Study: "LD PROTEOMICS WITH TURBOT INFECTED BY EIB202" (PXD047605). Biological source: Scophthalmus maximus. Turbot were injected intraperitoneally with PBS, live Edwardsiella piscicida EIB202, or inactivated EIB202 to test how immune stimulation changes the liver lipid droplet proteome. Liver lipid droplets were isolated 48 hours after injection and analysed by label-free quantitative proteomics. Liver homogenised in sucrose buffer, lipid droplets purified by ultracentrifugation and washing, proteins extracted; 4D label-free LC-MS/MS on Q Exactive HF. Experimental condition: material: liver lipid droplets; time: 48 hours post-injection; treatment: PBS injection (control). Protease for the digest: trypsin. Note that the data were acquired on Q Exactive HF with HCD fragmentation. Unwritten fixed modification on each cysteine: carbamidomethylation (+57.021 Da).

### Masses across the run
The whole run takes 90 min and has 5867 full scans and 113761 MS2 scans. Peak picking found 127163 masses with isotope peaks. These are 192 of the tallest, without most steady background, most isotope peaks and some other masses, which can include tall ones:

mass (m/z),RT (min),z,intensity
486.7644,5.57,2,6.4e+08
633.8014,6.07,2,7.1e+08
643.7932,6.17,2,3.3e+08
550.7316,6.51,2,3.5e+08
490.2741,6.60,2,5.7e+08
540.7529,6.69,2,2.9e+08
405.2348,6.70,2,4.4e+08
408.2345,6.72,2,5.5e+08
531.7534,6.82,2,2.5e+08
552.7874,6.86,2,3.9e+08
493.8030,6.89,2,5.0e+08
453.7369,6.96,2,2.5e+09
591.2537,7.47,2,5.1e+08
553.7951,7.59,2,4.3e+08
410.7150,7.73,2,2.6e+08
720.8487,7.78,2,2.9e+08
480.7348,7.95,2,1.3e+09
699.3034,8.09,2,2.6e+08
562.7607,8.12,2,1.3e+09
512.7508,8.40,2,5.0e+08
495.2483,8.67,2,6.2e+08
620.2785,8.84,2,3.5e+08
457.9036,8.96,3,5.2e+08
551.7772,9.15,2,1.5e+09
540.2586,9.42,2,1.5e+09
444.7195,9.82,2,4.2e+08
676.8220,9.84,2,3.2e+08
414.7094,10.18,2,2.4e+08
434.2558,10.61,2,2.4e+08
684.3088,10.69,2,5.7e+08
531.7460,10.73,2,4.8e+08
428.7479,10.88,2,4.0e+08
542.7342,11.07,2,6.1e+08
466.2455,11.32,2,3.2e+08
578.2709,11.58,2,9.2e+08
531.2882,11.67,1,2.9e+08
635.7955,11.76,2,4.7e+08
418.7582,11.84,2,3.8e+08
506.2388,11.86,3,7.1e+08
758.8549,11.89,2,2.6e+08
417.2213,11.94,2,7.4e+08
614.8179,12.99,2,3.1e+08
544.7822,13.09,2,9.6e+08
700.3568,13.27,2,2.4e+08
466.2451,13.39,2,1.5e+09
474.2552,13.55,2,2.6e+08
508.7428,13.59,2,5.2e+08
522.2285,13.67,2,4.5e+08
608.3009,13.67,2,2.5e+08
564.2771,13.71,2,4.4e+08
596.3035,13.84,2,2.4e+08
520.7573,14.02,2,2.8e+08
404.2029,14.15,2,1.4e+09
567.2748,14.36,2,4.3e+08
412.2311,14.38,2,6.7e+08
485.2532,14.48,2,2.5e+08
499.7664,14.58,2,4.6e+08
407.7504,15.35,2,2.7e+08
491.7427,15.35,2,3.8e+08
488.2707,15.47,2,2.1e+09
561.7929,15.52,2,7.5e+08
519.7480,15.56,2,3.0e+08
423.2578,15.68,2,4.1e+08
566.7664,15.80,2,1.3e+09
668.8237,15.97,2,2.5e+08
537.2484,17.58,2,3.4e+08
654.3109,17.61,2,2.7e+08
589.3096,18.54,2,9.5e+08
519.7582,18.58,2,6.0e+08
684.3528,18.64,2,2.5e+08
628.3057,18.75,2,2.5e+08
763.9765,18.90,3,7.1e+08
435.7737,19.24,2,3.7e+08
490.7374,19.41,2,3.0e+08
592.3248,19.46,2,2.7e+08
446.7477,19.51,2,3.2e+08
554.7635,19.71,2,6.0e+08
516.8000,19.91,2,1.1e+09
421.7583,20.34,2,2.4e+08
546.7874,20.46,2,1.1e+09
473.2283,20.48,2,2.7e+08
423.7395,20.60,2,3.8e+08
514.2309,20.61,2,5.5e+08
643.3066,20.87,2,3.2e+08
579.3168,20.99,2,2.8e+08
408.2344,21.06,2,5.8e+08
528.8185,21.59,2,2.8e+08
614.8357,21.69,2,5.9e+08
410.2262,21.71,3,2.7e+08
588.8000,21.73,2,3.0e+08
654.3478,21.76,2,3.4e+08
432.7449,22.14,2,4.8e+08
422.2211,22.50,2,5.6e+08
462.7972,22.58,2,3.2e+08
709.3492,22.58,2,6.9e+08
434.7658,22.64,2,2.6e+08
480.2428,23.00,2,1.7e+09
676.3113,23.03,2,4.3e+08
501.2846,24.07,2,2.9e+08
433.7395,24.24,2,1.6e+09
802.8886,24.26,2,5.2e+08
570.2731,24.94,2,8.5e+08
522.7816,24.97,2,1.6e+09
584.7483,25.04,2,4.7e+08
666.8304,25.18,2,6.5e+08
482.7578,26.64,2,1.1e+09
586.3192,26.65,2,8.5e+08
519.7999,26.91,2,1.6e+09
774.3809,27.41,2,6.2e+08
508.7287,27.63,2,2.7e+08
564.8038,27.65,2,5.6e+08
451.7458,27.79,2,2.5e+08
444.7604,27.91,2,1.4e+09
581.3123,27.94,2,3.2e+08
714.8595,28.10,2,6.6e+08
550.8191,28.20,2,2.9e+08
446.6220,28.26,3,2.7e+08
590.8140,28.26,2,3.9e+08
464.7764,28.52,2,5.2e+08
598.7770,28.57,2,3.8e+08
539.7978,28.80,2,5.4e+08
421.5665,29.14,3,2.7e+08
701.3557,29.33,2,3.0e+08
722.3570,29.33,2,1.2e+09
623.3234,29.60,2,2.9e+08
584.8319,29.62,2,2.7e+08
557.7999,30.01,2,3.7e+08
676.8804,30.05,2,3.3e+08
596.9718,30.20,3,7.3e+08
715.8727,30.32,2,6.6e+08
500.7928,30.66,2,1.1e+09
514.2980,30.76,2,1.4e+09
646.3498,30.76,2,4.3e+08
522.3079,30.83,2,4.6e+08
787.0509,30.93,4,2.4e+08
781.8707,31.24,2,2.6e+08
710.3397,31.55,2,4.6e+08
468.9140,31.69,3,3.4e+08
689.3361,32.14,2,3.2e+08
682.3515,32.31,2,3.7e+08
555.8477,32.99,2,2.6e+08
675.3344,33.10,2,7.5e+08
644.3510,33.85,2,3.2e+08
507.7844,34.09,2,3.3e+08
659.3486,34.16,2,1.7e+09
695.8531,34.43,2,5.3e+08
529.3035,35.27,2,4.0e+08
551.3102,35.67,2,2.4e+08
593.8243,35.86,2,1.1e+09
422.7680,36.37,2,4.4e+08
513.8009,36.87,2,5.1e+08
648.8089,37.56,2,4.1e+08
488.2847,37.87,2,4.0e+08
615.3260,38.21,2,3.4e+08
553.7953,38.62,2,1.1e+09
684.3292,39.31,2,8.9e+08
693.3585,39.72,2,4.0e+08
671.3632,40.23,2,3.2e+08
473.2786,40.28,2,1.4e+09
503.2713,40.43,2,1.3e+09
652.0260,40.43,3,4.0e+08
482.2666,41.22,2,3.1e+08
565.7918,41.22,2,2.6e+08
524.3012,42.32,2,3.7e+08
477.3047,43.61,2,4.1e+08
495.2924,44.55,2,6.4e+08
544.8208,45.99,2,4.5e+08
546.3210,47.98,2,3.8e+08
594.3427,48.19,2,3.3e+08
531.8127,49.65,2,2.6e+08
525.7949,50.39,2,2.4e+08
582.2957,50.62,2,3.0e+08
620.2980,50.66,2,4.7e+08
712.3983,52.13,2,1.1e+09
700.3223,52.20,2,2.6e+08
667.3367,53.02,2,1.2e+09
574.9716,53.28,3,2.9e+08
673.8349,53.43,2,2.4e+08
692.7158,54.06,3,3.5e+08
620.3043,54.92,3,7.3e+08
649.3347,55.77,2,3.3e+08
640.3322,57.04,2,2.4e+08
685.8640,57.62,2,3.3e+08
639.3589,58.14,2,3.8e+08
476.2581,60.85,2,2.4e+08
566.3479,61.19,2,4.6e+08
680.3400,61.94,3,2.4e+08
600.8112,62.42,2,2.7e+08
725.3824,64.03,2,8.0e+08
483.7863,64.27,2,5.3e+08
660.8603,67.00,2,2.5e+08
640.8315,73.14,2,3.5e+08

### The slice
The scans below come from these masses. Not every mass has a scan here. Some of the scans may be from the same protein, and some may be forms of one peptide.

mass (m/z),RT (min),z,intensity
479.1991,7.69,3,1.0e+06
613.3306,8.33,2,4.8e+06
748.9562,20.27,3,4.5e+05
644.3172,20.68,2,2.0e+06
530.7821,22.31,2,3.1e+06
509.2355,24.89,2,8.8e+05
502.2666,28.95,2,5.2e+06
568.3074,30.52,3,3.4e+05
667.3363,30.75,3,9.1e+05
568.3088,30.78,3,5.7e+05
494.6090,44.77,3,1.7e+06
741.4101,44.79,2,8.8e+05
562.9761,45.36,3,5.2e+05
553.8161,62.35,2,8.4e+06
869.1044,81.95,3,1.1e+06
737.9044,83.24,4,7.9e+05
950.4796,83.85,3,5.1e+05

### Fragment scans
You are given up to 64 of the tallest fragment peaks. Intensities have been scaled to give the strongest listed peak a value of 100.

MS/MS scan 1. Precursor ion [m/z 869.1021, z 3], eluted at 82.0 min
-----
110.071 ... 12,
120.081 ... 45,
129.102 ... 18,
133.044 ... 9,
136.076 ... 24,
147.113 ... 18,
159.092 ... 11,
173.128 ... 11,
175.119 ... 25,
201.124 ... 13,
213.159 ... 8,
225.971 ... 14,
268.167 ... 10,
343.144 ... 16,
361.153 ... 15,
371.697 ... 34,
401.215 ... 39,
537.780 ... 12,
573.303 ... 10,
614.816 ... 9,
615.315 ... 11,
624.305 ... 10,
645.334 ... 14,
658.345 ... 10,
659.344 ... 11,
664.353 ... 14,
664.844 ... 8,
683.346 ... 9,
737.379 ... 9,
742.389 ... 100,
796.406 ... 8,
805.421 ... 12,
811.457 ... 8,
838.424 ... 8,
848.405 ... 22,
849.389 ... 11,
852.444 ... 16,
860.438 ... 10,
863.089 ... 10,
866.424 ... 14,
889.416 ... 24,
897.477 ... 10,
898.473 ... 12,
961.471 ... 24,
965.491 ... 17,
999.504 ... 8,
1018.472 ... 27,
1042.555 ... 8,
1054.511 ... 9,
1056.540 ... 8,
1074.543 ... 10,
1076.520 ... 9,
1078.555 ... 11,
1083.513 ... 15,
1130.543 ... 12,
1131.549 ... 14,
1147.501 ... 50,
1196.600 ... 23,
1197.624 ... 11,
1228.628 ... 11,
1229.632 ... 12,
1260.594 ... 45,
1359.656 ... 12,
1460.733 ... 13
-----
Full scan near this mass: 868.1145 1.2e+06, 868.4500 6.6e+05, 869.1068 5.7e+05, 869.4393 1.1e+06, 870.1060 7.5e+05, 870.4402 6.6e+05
Top hit: LSCIASTDILATVLEEM(ox)PPFPER (almost certain)
From: AP-2 complex subunit alpha (LOC118302121, A0A8D3ARE6)
Assignments:
| m/z | ion |
|---|---|
| 175.119 | y1 |
| 401.215 | y3 |
| 645.334 | y5 |
| 742.389 | y6 |
| 371.697 | y6^2 |
| 889.416 | y7 |
| 1018.472 | y8 |
| 1147.501 | y9 |
| 1260.594 | y10 |
| 1359.656 | y11 |
| 201.124 | b2 |
| 361.153 | b3 |
| 961.471 | b9 |
| 1074.543 | b10 |
| 1083.513 | y9-CH4SO |
| 1196.600 | y10-CH4SO |
| 343.144 | b3-H2O |
| 1056.540 | b10-H2O |
| 1228.628 | b12-H2O |
| 173.128 | a2 |
| 863.089 | parent-H2O^3 |
| 213.159 | internal-VL |
| 120.081 | imm F |
| 133.044 | imm C(cam) |
| 1229.632 | b12-H2O+i |

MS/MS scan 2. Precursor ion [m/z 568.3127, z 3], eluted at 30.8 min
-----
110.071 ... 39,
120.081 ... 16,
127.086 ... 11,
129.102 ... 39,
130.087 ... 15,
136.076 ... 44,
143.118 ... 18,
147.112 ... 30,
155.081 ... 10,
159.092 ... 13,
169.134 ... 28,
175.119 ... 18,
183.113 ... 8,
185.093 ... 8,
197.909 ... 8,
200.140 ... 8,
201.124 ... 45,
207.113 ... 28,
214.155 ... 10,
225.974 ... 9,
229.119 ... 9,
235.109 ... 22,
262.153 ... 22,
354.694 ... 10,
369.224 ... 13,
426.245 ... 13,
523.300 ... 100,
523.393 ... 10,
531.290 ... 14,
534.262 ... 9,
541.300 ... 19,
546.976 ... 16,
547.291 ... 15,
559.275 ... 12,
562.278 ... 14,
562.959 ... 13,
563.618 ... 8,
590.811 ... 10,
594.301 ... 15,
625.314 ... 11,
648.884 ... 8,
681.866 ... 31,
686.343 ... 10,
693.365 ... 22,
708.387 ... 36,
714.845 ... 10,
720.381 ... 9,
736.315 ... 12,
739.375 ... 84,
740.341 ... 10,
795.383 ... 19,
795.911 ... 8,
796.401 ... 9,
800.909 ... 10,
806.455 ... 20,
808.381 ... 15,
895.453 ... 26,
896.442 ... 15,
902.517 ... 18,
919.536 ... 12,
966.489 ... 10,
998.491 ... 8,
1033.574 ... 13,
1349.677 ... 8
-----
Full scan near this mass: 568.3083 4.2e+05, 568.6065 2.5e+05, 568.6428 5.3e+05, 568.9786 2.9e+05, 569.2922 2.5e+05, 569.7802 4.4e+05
Top hit: SQGAHLVLLNM(ox)PGPPR (highly likely)
From: a variant or close relative of Transporter (F2P81_004789, A0A6A4TN78)
Assignments:
| m/z | ion |
|---|---|
| 175.119 | y1 |
| 369.224 | y3 |
| 426.245 | y4 |
| 523.300 | y5 |
| 262.153 | y5^2 |
| 594.301 | b6 |
| 693.365 | b7 |
| 806.455 | b8 |
| 919.536 | b9 |
| 1033.574 | b10 |
| 590.811 | b11^2 |
| 720.381 | y7-CH4SO |
| 902.517 | b9-NH3 |
| 546.976 | parent-CH4SO^3 |
| 110.071 | imm H |

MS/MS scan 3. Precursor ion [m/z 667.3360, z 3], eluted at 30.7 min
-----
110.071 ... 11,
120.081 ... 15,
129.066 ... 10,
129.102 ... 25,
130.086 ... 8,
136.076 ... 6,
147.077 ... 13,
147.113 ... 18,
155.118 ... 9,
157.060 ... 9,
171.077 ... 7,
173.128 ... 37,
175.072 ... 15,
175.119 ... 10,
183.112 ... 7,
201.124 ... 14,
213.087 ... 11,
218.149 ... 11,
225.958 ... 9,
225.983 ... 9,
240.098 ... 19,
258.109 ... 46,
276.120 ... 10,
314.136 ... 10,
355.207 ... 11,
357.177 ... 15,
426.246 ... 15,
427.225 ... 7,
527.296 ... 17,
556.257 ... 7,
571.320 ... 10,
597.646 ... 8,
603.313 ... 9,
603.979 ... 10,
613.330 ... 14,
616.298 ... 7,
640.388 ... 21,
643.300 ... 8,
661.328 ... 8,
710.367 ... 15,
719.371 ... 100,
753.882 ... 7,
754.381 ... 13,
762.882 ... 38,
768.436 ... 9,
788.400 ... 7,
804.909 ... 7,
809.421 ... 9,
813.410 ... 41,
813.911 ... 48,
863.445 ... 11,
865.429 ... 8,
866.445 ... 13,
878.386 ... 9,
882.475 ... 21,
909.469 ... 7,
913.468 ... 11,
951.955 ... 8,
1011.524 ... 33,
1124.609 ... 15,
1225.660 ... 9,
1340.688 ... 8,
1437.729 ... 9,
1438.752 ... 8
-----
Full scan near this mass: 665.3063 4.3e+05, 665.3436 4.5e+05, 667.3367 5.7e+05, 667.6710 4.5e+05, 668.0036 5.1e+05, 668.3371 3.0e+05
Top hit: SSTVTSPDTLENQLTAHAK (almost certain)
From: AP-2 complex subunit alpha (LOC118302121, A0A8D3ARE6)
Assignments:
| m/z | ion |
|---|---|
| 147.113 | y1 |
| 218.149 | y2 |
| 355.207 | y3 |
| 426.246 | y4 |
| 527.296 | y5 |
| 768.436 | y7 |
| 882.475 | y8 |
| 1011.524 | y9 |
| 1124.609 | y10 |
| 1225.660 | y11 |
| 613.330 | y11^2 |
| 1340.688 | y12 |
| 1437.729 | y13 |
| 719.371 | y13^2 |
| 762.882 | y14^2 |
| 813.410 | y15^2 |
| 913.468 | y17^2 |
| 175.072 | b2 |
| 276.120 | b3 |
| 129.102 | y1-H2O |
| 130.086 | y1-NH3 |
| 201.124 | y2-NH3 |
| 710.367 | y13-H2O^2 |
| 753.882 | y14-H2O^2 |
| 754.381 | y14-NH3^2 |
| 157.060 | b2-H2O |
| 258.109 | b3-H2O |
| 357.177 | b4-H2O |
| 147.077 | a2 |
| 661.328 | parent-H2O^3 |
| 213.087 | internal-PD |
| 314.136 | internal-PDT |
| 110.071 | imm H |
| 813.911 | y15^2+i |

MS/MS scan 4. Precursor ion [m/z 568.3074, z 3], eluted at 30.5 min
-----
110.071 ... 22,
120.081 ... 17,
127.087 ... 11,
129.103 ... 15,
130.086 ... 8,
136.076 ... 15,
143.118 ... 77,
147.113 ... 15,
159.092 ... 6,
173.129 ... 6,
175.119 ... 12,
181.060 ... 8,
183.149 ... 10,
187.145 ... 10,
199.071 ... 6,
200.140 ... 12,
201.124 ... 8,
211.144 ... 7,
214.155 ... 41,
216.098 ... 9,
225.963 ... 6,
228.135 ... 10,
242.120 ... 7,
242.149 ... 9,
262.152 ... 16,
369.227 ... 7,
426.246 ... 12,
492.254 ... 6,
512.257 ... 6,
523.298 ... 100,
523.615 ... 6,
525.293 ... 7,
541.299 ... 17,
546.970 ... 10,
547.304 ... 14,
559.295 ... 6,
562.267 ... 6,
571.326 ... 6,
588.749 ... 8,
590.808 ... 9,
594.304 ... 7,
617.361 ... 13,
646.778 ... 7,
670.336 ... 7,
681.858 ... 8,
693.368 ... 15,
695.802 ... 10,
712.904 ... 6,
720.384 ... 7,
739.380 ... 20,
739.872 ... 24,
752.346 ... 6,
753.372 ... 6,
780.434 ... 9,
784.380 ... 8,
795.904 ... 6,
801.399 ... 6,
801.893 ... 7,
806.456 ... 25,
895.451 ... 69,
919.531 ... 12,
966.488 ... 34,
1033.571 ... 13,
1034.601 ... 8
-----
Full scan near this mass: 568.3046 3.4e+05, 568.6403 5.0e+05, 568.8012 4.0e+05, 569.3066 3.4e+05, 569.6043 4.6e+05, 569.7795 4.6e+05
Same precursor as scan 2 and at about the same time. The peaks in common include that scan's b9, b10, b11^2, y1, y3, y4, y5 and y5^2.
Top hit: SQGAHLVLLNM(ox)PGPPR (almost certain)
From: a variant or close relative of Transporter (F2P81_004789, A0A6A4TN78)
Assignments:
| m/z | ion |
|---|---|
| 175.119 | y1 |
| 369.227 | y3 |
| 426.246 | y4 |
| 523.298 | y5 |
| 262.152 | y5^2 |
| 670.336 | y6 |
| 784.380 | y7 |
| 216.098 | b2 |
| 594.304 | b6 |
| 693.368 | b7 |
| 806.456 | b8 |
| 919.531 | b9 |
| 1033.571 | b10 |
| 590.808 | b11^2 |
| 720.384 | y7-CH4SO |
| 199.071 | b2-NH3 |
| 110.071 | imm H |

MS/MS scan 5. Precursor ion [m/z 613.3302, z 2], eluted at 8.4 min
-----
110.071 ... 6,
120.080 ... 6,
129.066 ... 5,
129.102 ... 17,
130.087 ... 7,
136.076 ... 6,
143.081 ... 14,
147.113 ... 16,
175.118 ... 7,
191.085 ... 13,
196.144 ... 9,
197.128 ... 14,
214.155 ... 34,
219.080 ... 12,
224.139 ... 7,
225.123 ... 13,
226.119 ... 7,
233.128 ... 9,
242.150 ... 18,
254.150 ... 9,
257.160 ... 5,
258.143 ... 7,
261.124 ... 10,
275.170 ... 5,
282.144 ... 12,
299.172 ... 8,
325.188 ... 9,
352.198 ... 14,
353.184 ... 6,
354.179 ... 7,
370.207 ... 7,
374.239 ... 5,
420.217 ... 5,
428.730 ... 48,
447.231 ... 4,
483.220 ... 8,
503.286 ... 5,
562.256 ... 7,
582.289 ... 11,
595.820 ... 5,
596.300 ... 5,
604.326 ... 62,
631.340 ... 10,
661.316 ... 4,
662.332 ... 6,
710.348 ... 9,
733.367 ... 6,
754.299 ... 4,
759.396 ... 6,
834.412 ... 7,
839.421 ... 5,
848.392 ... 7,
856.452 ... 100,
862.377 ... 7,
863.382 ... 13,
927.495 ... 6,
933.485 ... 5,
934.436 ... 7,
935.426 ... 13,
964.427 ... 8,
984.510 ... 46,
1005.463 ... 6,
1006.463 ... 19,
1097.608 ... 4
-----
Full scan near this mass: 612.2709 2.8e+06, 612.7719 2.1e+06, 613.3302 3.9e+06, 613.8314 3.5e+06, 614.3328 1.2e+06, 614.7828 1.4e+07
Top hit: QLGAPQQEVQK (almost certain)
From: AP-2 complex subunit alpha (LOC118302121, A0A8D3ARE6)
Assignments:
| m/z | ion |
|---|---|
| 147.113 | y1 |
| 275.170 | y2 |
| 374.239 | y3 |
| 503.286 | y4 |
| 631.340 | y5 |
| 759.396 | y6 |
| 856.452 | y7 |
| 428.730 | y7^2 |
| 927.495 | y8 |
| 984.510 | y9 |
| 242.150 | b2 |
| 299.172 | b3 |
| 370.207 | b4 |
| 129.102 | y1-H2O |
| 130.087 | y1-NH3 |
| 257.160 | y2-H2O |
| 258.143 | y2-NH3 |
| 839.421 | y7-NH3 |
| 420.217 | y7-NH3^2 |
| 224.139 | b2-H2O |
| 225.123 | b2-NH3 |
| 282.144 | b3-NH3 |
| 352.198 | b4-H2O |
| 353.184 | b4-NH3 |
| 834.412 | b8-H2O |
| 933.485 | b9-H2O |
| 214.155 | a2 |
| 604.326 | parent-H2O^2 |
| 129.066 | internal-GA |
| 226.119 | internal-PQ |
| 354.179 | internal-PQQ |
| 483.220 | internal-PQQE |
| 582.289 | internal-PQQEV |
| 710.348 | internal-PQQEVQ |

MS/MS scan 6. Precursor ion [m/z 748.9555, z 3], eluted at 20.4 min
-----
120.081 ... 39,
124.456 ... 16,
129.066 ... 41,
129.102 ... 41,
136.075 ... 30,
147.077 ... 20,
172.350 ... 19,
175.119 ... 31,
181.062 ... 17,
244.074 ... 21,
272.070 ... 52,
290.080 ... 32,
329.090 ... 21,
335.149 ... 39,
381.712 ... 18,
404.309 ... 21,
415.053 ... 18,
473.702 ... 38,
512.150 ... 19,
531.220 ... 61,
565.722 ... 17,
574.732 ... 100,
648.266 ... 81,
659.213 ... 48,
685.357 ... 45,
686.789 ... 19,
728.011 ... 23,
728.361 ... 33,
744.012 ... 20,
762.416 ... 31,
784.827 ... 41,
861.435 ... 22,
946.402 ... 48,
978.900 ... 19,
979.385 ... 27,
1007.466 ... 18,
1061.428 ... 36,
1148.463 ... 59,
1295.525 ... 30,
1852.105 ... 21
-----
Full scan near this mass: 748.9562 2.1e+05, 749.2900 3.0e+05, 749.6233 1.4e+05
Top hit: ECGSNECLFSN(deam)GGCSHICR (highly likely)
From: Protein KRI1 homolog (F2P81_014651, A0A6A4SMK3)
Assignments:
| m/z | ion |
|---|---|
| 175.119 | y1 |
| 335.149 | y2 |
| 946.402 | y8 |
| 473.702 | y8^2 |
| 1061.428 | y9 |
| 531.220 | y9^2 |
| 1148.463 | y10 |
| 574.732 | y10^2 |
| 1295.525 | y11 |
| 648.266 | y11^2 |
| 784.827 | y13^2 |
| 290.080 | b2 |
| 565.722 | y10-H2O^2 |
| 272.070 | b2-H2O |
| 329.090 | b3-H2O |
| 659.213 | b6-H2O |
| 120.081 | imm F |

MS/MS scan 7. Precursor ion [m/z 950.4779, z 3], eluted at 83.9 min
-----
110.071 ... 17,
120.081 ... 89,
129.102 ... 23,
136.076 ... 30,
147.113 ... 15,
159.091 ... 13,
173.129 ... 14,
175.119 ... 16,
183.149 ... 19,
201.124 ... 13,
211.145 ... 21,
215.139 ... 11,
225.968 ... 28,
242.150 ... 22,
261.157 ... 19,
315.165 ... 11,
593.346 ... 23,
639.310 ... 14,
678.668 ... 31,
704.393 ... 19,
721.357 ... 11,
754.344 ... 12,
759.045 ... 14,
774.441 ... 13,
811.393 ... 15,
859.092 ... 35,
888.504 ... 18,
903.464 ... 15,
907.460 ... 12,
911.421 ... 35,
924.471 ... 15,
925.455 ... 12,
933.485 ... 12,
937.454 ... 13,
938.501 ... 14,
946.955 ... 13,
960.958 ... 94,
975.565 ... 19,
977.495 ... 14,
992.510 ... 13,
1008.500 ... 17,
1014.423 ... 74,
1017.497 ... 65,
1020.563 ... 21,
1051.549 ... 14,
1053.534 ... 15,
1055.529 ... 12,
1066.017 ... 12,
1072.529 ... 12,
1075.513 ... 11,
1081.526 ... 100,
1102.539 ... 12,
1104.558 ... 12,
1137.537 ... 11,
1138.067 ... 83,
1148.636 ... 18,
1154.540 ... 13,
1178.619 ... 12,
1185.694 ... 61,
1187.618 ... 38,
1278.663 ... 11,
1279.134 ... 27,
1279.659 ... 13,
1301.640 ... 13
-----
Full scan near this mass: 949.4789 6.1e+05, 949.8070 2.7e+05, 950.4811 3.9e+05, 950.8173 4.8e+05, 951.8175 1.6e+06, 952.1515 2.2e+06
Top hit: SHTSSTPIIDDFSFEPLSALESLSLR (highly likely)
From: Toll-like receptor 3 (tlr3, A0A1B1SK12)
Assignments:
| m/z | ion |
|---|---|
| 175.119 | y1 |
| 704.393 | y6 |
| 888.504 | y8 |
| 975.565 | y9 |
| 1185.694 | y11 |
| 593.346 | y11^2 |
| 811.393 | b8 |
| 924.471 | b9 |
| 1154.540 | b11 |
| 110.071 | imm H |
| 120.081 | imm F |

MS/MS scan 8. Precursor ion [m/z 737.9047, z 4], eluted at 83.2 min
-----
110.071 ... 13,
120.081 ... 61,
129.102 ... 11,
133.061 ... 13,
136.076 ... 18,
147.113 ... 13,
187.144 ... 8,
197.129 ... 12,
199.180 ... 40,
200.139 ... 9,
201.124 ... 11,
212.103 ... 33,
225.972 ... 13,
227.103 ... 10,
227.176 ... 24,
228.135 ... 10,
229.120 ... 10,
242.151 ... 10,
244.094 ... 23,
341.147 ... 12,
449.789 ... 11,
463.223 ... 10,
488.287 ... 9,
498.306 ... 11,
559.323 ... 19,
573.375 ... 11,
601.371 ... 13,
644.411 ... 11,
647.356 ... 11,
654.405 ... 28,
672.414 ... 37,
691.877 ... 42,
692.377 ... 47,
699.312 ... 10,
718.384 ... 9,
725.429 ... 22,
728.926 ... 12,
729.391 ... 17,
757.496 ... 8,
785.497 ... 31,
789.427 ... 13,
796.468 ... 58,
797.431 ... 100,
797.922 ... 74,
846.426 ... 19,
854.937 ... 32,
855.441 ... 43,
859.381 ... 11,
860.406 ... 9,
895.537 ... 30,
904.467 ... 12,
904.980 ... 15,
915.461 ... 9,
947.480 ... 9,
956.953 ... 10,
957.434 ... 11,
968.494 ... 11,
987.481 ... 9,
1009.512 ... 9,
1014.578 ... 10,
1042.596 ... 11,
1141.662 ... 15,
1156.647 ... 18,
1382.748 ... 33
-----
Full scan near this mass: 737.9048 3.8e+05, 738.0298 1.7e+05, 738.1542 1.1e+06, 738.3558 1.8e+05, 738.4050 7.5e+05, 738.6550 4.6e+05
Top hit: ILGFGIALLDQVDPNPENFVAAGVIHTK (almost certain)
From: AP-2 complex subunit alpha (LOC118302121, A0A8D3ARE6)
Assignments:
| m/z | ion |
|---|---|
| 147.113 | y1 |
| 498.306 | y4 |
| 725.429 | y7 |
| 796.468 | y8 |
| 895.537 | y9 |
| 1042.596 | y10 |
| 1156.647 | y11 |
| 1382.748 | y13 |
| 691.877 | y13^2 |
| 797.431 | y15^2 |
| 854.937 | y16^2 |
| 904.467 | y17^2 |
| 968.494 | y18^2 |
| 227.176 | b2 |
| 488.287 | b5 |
| 601.371 | b6 |
| 672.414 | b7 |
| 785.497 | b8 |
| 1141.662 | b11 |
| 129.102 | y1-H2O |
| 846.426 | y16-NH3^2 |
| 199.180 | a2 |
| 573.375 | a6 |
| 644.411 | a7 |
| 757.496 | a8 |
| 200.139 | internal-QV-CO |
| 201.124 | internal-LD-CO |
| 212.103 | internal-PN |
| 227.103 | internal-PE |
| 228.135 | internal-QV |
| 229.120 | internal-LD |
| 242.151 | internal-GIA |
| 244.094 | internal-DQ |
| 341.147 | internal-NPE |
| 699.312 | internal-PNPENF |
| 110.071 | imm H |
| 120.081 | imm F |
| 692.377 | y13^2+i |
| 855.441 | y16^2+i |

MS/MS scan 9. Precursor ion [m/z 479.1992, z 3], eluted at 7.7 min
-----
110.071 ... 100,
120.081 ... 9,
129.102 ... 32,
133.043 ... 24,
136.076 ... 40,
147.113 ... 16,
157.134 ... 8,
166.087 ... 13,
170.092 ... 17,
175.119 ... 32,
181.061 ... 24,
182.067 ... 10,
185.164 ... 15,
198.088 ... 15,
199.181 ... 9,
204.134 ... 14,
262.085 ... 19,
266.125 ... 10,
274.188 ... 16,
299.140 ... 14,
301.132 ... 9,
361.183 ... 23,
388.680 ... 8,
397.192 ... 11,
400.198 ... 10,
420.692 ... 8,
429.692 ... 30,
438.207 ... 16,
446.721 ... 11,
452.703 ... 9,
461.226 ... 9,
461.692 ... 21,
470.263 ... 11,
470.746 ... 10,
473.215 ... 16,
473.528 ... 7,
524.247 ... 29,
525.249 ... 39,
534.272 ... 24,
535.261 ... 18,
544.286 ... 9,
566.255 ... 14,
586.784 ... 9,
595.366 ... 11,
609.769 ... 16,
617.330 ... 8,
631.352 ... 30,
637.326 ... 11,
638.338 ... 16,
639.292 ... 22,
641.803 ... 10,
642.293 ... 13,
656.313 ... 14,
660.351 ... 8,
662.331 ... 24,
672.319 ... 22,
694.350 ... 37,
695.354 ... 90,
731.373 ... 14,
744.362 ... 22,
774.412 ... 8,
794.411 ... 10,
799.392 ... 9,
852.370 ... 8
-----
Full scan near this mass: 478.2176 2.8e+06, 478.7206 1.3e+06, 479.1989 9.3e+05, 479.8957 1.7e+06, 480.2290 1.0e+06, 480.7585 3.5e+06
Top hit: CGSGECIHSSWR (almost certain)
From: Protein KRI1 homolog (F2P81_014651, A0A6A4SMK3)
Assignments:
| m/z | ion |
|---|---|
| 175.119 | y1 |
| 535.261 | y4 |
| 672.319 | y5 |
| 566.255 | y9^2 |
| 609.769 | y10^2 |
| 133.043 | a1 |
| 473.528 | parent-NH3^3 |
| 110.071 | imm H |
Likely also present: HQMLEHQMEVR, 3+, precursor 479.90. Ions: b2 266.125, y2 274.188, y4 534.272, b5 639.292, y5 662.331, y6 799.392

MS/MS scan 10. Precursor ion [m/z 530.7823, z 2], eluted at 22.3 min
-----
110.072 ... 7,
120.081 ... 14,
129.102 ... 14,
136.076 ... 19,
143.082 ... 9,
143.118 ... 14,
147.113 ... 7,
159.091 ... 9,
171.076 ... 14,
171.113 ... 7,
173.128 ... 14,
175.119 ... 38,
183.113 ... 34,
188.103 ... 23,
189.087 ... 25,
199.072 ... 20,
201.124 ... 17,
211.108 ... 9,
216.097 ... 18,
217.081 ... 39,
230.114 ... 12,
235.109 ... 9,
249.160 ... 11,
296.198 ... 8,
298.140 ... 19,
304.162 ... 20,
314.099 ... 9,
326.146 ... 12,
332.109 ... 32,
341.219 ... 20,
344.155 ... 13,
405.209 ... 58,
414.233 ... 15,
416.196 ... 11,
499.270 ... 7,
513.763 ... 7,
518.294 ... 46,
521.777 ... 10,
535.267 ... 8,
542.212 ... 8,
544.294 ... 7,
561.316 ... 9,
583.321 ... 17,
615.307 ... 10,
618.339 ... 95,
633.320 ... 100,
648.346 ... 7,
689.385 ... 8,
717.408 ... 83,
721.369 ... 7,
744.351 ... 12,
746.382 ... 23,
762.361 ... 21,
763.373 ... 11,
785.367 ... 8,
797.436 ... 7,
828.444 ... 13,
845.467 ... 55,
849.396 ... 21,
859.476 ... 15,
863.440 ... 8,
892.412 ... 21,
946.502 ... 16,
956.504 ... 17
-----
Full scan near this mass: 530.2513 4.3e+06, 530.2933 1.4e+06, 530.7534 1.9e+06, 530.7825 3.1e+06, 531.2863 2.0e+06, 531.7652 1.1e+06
Top hit: NTQVGCLLR (almost certain)
From: AP-2 complex subunit alpha (LOC118302121, A0A8D3ARE6)
Assignments:
| m/z | ion |
|---|---|
| 175.119 | y1 |
| 561.316 | y4 |
| 618.339 | y5 |
| 717.408 | y6 |
| 845.467 | y7 |
| 946.502 | y8 |
| 216.097 | b2 |
| 344.155 | b3 |
| 544.294 | y4-NH3 |
| 828.444 | y7-NH3 |
| 199.072 | b2-NH3 |
| 326.146 | b3-H2O |
| 188.103 | a2 |
| 521.777 | parent-H2O^2 |

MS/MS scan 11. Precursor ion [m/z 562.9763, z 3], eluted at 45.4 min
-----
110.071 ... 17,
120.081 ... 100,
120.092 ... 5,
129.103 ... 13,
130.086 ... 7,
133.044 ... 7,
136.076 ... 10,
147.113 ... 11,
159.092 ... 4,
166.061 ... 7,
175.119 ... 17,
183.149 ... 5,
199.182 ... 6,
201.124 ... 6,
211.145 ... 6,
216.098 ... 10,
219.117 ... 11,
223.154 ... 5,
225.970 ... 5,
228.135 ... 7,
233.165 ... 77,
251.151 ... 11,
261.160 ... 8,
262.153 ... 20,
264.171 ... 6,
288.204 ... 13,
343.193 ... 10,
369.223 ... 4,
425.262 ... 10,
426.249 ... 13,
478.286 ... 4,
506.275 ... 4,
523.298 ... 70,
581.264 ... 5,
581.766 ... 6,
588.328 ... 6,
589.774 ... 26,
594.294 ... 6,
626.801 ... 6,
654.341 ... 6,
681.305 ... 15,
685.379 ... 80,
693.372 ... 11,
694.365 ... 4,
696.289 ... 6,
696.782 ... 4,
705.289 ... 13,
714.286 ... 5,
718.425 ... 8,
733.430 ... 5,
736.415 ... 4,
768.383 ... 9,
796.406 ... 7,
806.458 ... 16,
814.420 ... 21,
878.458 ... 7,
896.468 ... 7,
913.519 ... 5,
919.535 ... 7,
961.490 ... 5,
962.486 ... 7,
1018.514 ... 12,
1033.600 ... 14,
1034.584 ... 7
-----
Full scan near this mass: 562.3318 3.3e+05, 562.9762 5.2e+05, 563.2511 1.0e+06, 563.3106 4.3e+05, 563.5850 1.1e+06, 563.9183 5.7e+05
Relative to scan 4, the neutral mass is about 15.99 Da lighter. Recurring here: scan 4's b7, b8, b9, y1, y3, y4, y5 and y5^2. Moved by the same mass: scan 4's y6 to 654.341, y7 to 768.383.
Top hit: SQGAHLVLLNMPGPPR (almost certain)
From: a variant or close relative of Transporter (F2P81_004789, A0A6A4TN78)
Assignments:
| m/z | ion |
|---|---|
| 175.119 | y1 |
| 369.223 | y3 |
| 426.249 | y4 |
| 523.298 | y5 |
| 262.153 | y5^2 |
| 654.341 | y6 |
| 768.383 | y7 |
| 736.415 | y14^2 |
| 216.098 | b2 |
| 594.294 | b6 |
| 693.372 | b7 |
| 806.458 | b8 |
| 919.535 | b9 |
| 506.275 | y5-NH3 |
| 110.071 | imm H |

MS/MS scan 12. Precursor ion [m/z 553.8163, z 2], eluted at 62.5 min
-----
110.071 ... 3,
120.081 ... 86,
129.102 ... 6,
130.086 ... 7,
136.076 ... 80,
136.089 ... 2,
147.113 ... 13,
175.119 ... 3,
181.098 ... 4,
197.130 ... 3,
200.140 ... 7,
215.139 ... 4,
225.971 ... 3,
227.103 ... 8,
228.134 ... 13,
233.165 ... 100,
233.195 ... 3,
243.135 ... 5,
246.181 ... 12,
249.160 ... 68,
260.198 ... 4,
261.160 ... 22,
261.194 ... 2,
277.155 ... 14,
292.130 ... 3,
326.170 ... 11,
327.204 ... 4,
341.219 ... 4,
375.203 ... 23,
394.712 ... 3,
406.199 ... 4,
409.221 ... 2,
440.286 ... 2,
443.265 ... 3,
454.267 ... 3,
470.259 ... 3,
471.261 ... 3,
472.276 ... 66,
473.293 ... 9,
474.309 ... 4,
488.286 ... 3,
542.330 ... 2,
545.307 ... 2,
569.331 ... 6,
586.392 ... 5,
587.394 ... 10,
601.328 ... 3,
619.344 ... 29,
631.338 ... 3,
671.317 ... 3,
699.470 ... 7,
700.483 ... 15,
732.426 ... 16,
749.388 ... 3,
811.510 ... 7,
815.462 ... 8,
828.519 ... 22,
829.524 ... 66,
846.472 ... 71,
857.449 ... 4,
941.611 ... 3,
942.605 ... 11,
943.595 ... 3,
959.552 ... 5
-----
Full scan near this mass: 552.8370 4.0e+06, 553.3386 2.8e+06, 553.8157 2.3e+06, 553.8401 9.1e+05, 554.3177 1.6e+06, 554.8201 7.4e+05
Top hit: FINLFPEVK (almost certain)
From: AP-2 complex subunit alpha (LOC118302121, A0A8D3ARE6)
Assignments:
| m/z | ion |
|---|---|
| 147.113 | y1 |
| 246.181 | y2 |
| 472.276 | y4 |
| 619.344 | y5 |
| 732.426 | y6 |
| 846.472 | y7 |
| 959.552 | y8 |
| 261.160 | b2 |
| 375.203 | b3 |
| 488.286 | b4 |
| 129.102 | y1-H2O |
| 130.086 | y1-NH3 |
| 454.267 | y4-H2O |
| 471.261 | b4-NH3 |
| 233.165 | a2 |
| 545.307 | parent-NH3^2 |
| 200.140 | internal-IN-CO |
| 227.103 | internal-PE |
| 228.134 | internal-IN |
| 326.170 | internal-PEV |
| 341.219 | internal-INL |
| 120.081 | imm F |

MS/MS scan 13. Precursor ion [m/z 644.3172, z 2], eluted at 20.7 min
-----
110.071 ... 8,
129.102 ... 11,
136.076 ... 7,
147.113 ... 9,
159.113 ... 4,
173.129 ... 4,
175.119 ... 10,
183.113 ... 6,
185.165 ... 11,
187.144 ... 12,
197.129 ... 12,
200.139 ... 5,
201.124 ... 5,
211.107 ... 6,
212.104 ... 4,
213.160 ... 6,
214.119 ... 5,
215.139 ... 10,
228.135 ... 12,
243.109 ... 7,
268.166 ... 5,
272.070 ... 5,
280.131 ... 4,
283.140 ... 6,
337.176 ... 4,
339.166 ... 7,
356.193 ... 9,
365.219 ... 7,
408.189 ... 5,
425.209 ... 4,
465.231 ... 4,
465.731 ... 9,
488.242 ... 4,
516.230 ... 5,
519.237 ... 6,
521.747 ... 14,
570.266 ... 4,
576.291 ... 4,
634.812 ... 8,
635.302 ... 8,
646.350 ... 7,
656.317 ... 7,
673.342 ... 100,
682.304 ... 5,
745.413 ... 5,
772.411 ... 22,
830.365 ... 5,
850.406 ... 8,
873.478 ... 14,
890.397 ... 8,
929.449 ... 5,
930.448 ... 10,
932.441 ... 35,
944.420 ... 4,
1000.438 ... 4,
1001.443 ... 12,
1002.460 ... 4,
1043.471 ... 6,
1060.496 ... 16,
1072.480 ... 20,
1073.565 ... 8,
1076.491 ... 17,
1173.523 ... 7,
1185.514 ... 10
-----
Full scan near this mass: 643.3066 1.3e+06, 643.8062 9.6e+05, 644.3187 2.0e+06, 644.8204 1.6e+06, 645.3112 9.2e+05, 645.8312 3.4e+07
Top hit: LNQCVPNTWR (almost certain)
From: Protein KRI1 homolog (F2P81_014651, A0A6A4SMK3)
Assignments:
| m/z | ion |
|---|---|
| 175.119 | y1 |
| 576.291 | y4 |
| 673.342 | y5 |
| 337.176 | y5^2 |
| 772.411 | y6 |
| 932.441 | y7 |
| 1060.496 | y8 |
| 228.135 | b2 |
| 356.193 | b3 |
| 516.230 | b4 |
| 656.317 | y5-NH3 |
| 1043.471 | y8-NH3 |
| 521.747 | y8-H2O^2 |
| 211.107 | b2-NH3 |
| 339.166 | b3-NH3 |
| 200.139 | a2 |
| 197.129 | internal-VP |
| 212.104 | internal-PN |
| 243.109 | internal-NQ |

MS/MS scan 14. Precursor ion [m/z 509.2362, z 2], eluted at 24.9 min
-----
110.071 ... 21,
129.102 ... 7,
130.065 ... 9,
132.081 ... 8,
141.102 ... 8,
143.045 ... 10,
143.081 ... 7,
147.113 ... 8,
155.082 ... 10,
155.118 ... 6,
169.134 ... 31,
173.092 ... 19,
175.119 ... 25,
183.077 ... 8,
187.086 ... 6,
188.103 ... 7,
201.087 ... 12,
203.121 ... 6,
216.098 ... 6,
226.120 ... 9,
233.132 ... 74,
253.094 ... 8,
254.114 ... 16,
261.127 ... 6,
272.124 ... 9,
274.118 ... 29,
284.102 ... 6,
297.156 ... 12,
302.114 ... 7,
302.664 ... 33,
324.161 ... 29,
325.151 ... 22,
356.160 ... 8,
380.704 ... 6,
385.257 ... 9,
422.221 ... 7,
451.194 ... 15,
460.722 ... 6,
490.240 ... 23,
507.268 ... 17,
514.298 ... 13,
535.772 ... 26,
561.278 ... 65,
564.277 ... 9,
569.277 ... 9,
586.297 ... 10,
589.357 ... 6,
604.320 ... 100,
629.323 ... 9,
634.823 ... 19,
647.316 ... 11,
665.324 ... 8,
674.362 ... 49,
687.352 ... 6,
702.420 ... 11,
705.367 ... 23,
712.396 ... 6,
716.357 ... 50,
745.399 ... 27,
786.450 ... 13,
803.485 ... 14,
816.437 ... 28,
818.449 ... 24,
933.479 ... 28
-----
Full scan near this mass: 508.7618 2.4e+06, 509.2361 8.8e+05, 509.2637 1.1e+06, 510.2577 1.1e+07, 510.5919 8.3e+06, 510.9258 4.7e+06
Top hit: DWSDEPLR (highly likely)
From: Protein KRI1 homolog (F2P81_014651, A0A6A4SMK3)
Assignments:
| m/z | ion |
|---|---|
| 175.119 | y1 |
| 385.257 | y3 |
| 514.298 | y4 |
| 629.323 | y5 |
| 716.357 | y6 |
| 302.114 | b2 |
| 284.102 | b2-H2O |
| 274.118 | a2 |
Likely also present: EAAALAWER, 2+, precursor 508.76. Ions: b2 201.087, b3 272.124, y3 490.240, y4 561.278, y5 674.362, y6 745.399, y7 816.437

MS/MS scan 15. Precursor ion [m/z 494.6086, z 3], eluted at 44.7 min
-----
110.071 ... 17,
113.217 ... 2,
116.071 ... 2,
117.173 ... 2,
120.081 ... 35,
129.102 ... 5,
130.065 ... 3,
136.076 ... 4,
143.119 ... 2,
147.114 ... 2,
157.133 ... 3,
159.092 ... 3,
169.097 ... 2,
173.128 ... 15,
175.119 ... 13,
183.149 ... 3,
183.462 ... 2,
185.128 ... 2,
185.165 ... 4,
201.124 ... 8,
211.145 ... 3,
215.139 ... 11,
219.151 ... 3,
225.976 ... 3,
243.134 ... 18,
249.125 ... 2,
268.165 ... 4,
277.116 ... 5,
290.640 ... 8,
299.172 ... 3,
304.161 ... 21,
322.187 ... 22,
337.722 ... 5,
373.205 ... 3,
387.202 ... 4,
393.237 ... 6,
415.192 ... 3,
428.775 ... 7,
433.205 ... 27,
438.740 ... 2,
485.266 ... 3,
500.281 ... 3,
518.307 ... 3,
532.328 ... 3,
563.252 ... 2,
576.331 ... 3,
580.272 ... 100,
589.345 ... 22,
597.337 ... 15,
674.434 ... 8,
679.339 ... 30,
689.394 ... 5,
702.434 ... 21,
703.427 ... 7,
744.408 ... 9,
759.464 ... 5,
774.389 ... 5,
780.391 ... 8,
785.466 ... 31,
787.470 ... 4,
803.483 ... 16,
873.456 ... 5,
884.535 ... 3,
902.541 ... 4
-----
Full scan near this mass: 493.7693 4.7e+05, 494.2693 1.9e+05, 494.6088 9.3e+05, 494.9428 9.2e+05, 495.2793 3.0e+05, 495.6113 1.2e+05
Top hit: LAHPLGLTVFEER (almost certain)
From: Protein KRI1 homolog (F2P81_014651, A0A6A4SMK3)
Assignments:
| m/z | ion |
|---|---|
| 175.119 | y1 |
| 304.161 | y2 |
| 433.205 | y3 |
| 580.272 | y4 |
| 290.640 | y4^2 |
| 679.339 | y5 |
| 780.391 | y6 |
| 185.128 | b2 |
| 322.187 | b3 |
| 532.328 | b5 |
| 589.345 | b6 |
| 702.434 | b7 |
| 803.483 | b8 |
| 902.541 | b9 |
| 415.192 | y3-H2O |
| 563.252 | y4-NH3 |
| 785.466 | b8-H2O |
| 393.237 | b8-H2O^2 |
| 884.535 | b9-H2O |
| 157.133 | a2 |
| 674.434 | a7 |
| 173.128 | internal-TV-CO |
| 183.149 | internal-PL-CO |
| 201.124 | internal-TV |
| 211.145 | internal-PL |
| 215.139 | internal-LT |
| 249.125 | internal-FE-CO |
| 268.165 | internal-PLG |
| 277.116 | internal-FE |
| 110.071 | imm H |
| 120.081 | imm F |

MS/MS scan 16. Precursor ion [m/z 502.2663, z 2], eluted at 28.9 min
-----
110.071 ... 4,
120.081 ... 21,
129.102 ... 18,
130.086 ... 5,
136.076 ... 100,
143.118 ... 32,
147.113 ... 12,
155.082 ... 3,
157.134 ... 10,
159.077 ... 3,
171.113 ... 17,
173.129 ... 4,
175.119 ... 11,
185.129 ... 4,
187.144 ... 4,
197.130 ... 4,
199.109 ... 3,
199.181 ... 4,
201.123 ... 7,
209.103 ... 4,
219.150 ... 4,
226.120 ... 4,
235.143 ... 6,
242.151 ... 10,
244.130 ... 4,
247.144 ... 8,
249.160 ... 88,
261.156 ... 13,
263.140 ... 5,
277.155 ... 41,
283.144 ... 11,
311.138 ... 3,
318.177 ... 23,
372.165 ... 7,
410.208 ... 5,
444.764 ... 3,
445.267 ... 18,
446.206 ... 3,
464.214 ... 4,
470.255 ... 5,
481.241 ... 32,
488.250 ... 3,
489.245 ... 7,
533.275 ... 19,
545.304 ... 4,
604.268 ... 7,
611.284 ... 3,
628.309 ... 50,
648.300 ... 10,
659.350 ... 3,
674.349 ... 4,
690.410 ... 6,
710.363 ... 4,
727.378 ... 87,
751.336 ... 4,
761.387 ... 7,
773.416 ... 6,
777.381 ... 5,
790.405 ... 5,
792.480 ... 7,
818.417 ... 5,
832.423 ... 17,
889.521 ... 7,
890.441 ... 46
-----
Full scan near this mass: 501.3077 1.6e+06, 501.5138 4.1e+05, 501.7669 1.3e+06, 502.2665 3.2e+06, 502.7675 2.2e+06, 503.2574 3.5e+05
Top hit: IYVFYGNK (almost certain)
From: AP-2 complex subunit alpha (LOC118302121, A0A8D3ARE6)
Assignments:
| m/z | ion |
|---|---|
| 147.113 | y1 |
| 261.156 | y2 |
| 318.177 | y3 |
| 481.241 | y4 |
| 628.309 | y5 |
| 727.378 | y6 |
| 890.441 | y7 |
| 277.155 | b2 |
| 129.102 | y1-H2O |
| 130.086 | y1-NH3 |
| 244.130 | y2-NH3 |
| 464.214 | y4-NH3 |
| 611.284 | y5-NH3 |
| 249.160 | a2 |
| 219.150 | internal-VF-CO |
| 235.143 | internal-YV-CO |
| 247.144 | internal-VF |
| 263.140 | internal-YV |
| 283.144 | internal-FY-CO |
| 311.138 | internal-FY |
| 410.208 | internal-YVF |
| 120.081 | imm F |
| 136.076 | imm Y |
Likely also present: GIALDPTMGK, 2+, precursor 501.77. Ions: b2 171.113, b3 242.151, y5 533.275, y6 648.300, y7 761.387, y8 832.423

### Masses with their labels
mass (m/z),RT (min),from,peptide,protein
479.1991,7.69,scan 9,CGSGECIHSSWR,Protein KRI1 homolog (A0A6A4SMK3)
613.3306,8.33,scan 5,QLGAPQQEVQK,AP-2 complex subunit alpha (A0A8D3ARE6)
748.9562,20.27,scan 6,ECGSNECLFSN(deam)GGCSHICR,Protein KRI1 homolog (A0A6A4SMK3)
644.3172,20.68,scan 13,LNQCVPNTWR,Protein KRI1 homolog (A0A6A4SMK3)
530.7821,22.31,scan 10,NTQVGCLLR,AP-2 complex subunit alpha (A0A8D3ARE6)
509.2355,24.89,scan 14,DWSDEPLR,Protein KRI1 homolog (A0A6A4SMK3)
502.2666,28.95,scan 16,IYVFYGNK,AP-2 complex subunit alpha (A0A8D3ARE6)
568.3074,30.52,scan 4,SQGAHLVLLNM(ox)PGPPR,a variant or close relative of Transporter (A0A6A4TN78)
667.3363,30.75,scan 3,SSTVTSPDTLENQLTAHAK,AP-2 complex subunit alpha (A0A8D3ARE6)
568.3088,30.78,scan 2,SQGAHLVLLNM(ox)PGPPR,a variant or close relative of Transporter (A0A6A4TN78)
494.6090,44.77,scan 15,LAHPLGLTVFEER,Protein KRI1 homolog (A0A6A4SMK3)
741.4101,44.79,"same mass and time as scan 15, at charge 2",LAHPLGLTVFEER,Protein KRI1 homolog (A0A6A4SMK3)
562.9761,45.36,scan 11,SQGAHLVLLNMPGPPR,a variant or close relative of Transporter (A0A6A4TN78)
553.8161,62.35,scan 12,FINLFPEVK,AP-2 complex subunit alpha (A0A8D3ARE6)
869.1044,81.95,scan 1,LSCIASTDILATVLEEM(ox)PPFPER,AP-2 complex subunit alpha (A0A8D3ARE6)
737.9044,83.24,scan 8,ILGFGIALLDQVDPNPENFVAAGVIHTK,AP-2 complex subunit alpha (A0A8D3ARE6)
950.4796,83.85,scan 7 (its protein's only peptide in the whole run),SHTSSTPIIDDFSFEPLSALESLSLR,tlr3 (rests on one peptide)

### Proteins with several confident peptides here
- Scans 1, 3, 5, 8, 10, 12 and 16: 7 peptides of AP-2 complex subunit alpha (LOC118302121, A0A8D3ARE6). These scans cover residues 548-556, 586-608, 756-763, 772-790, 861-871 and 888-924 of its 957 residues.
- Scans 6, 9, 13, 14 and 15: 5 peptides of Protein KRI1 homolog (F2P81_014651, A0A6A4SMK3). These scans cover residues 1646-1655, 1771-1782, 1871-1897 and 2172-2184 of its 3222 residues.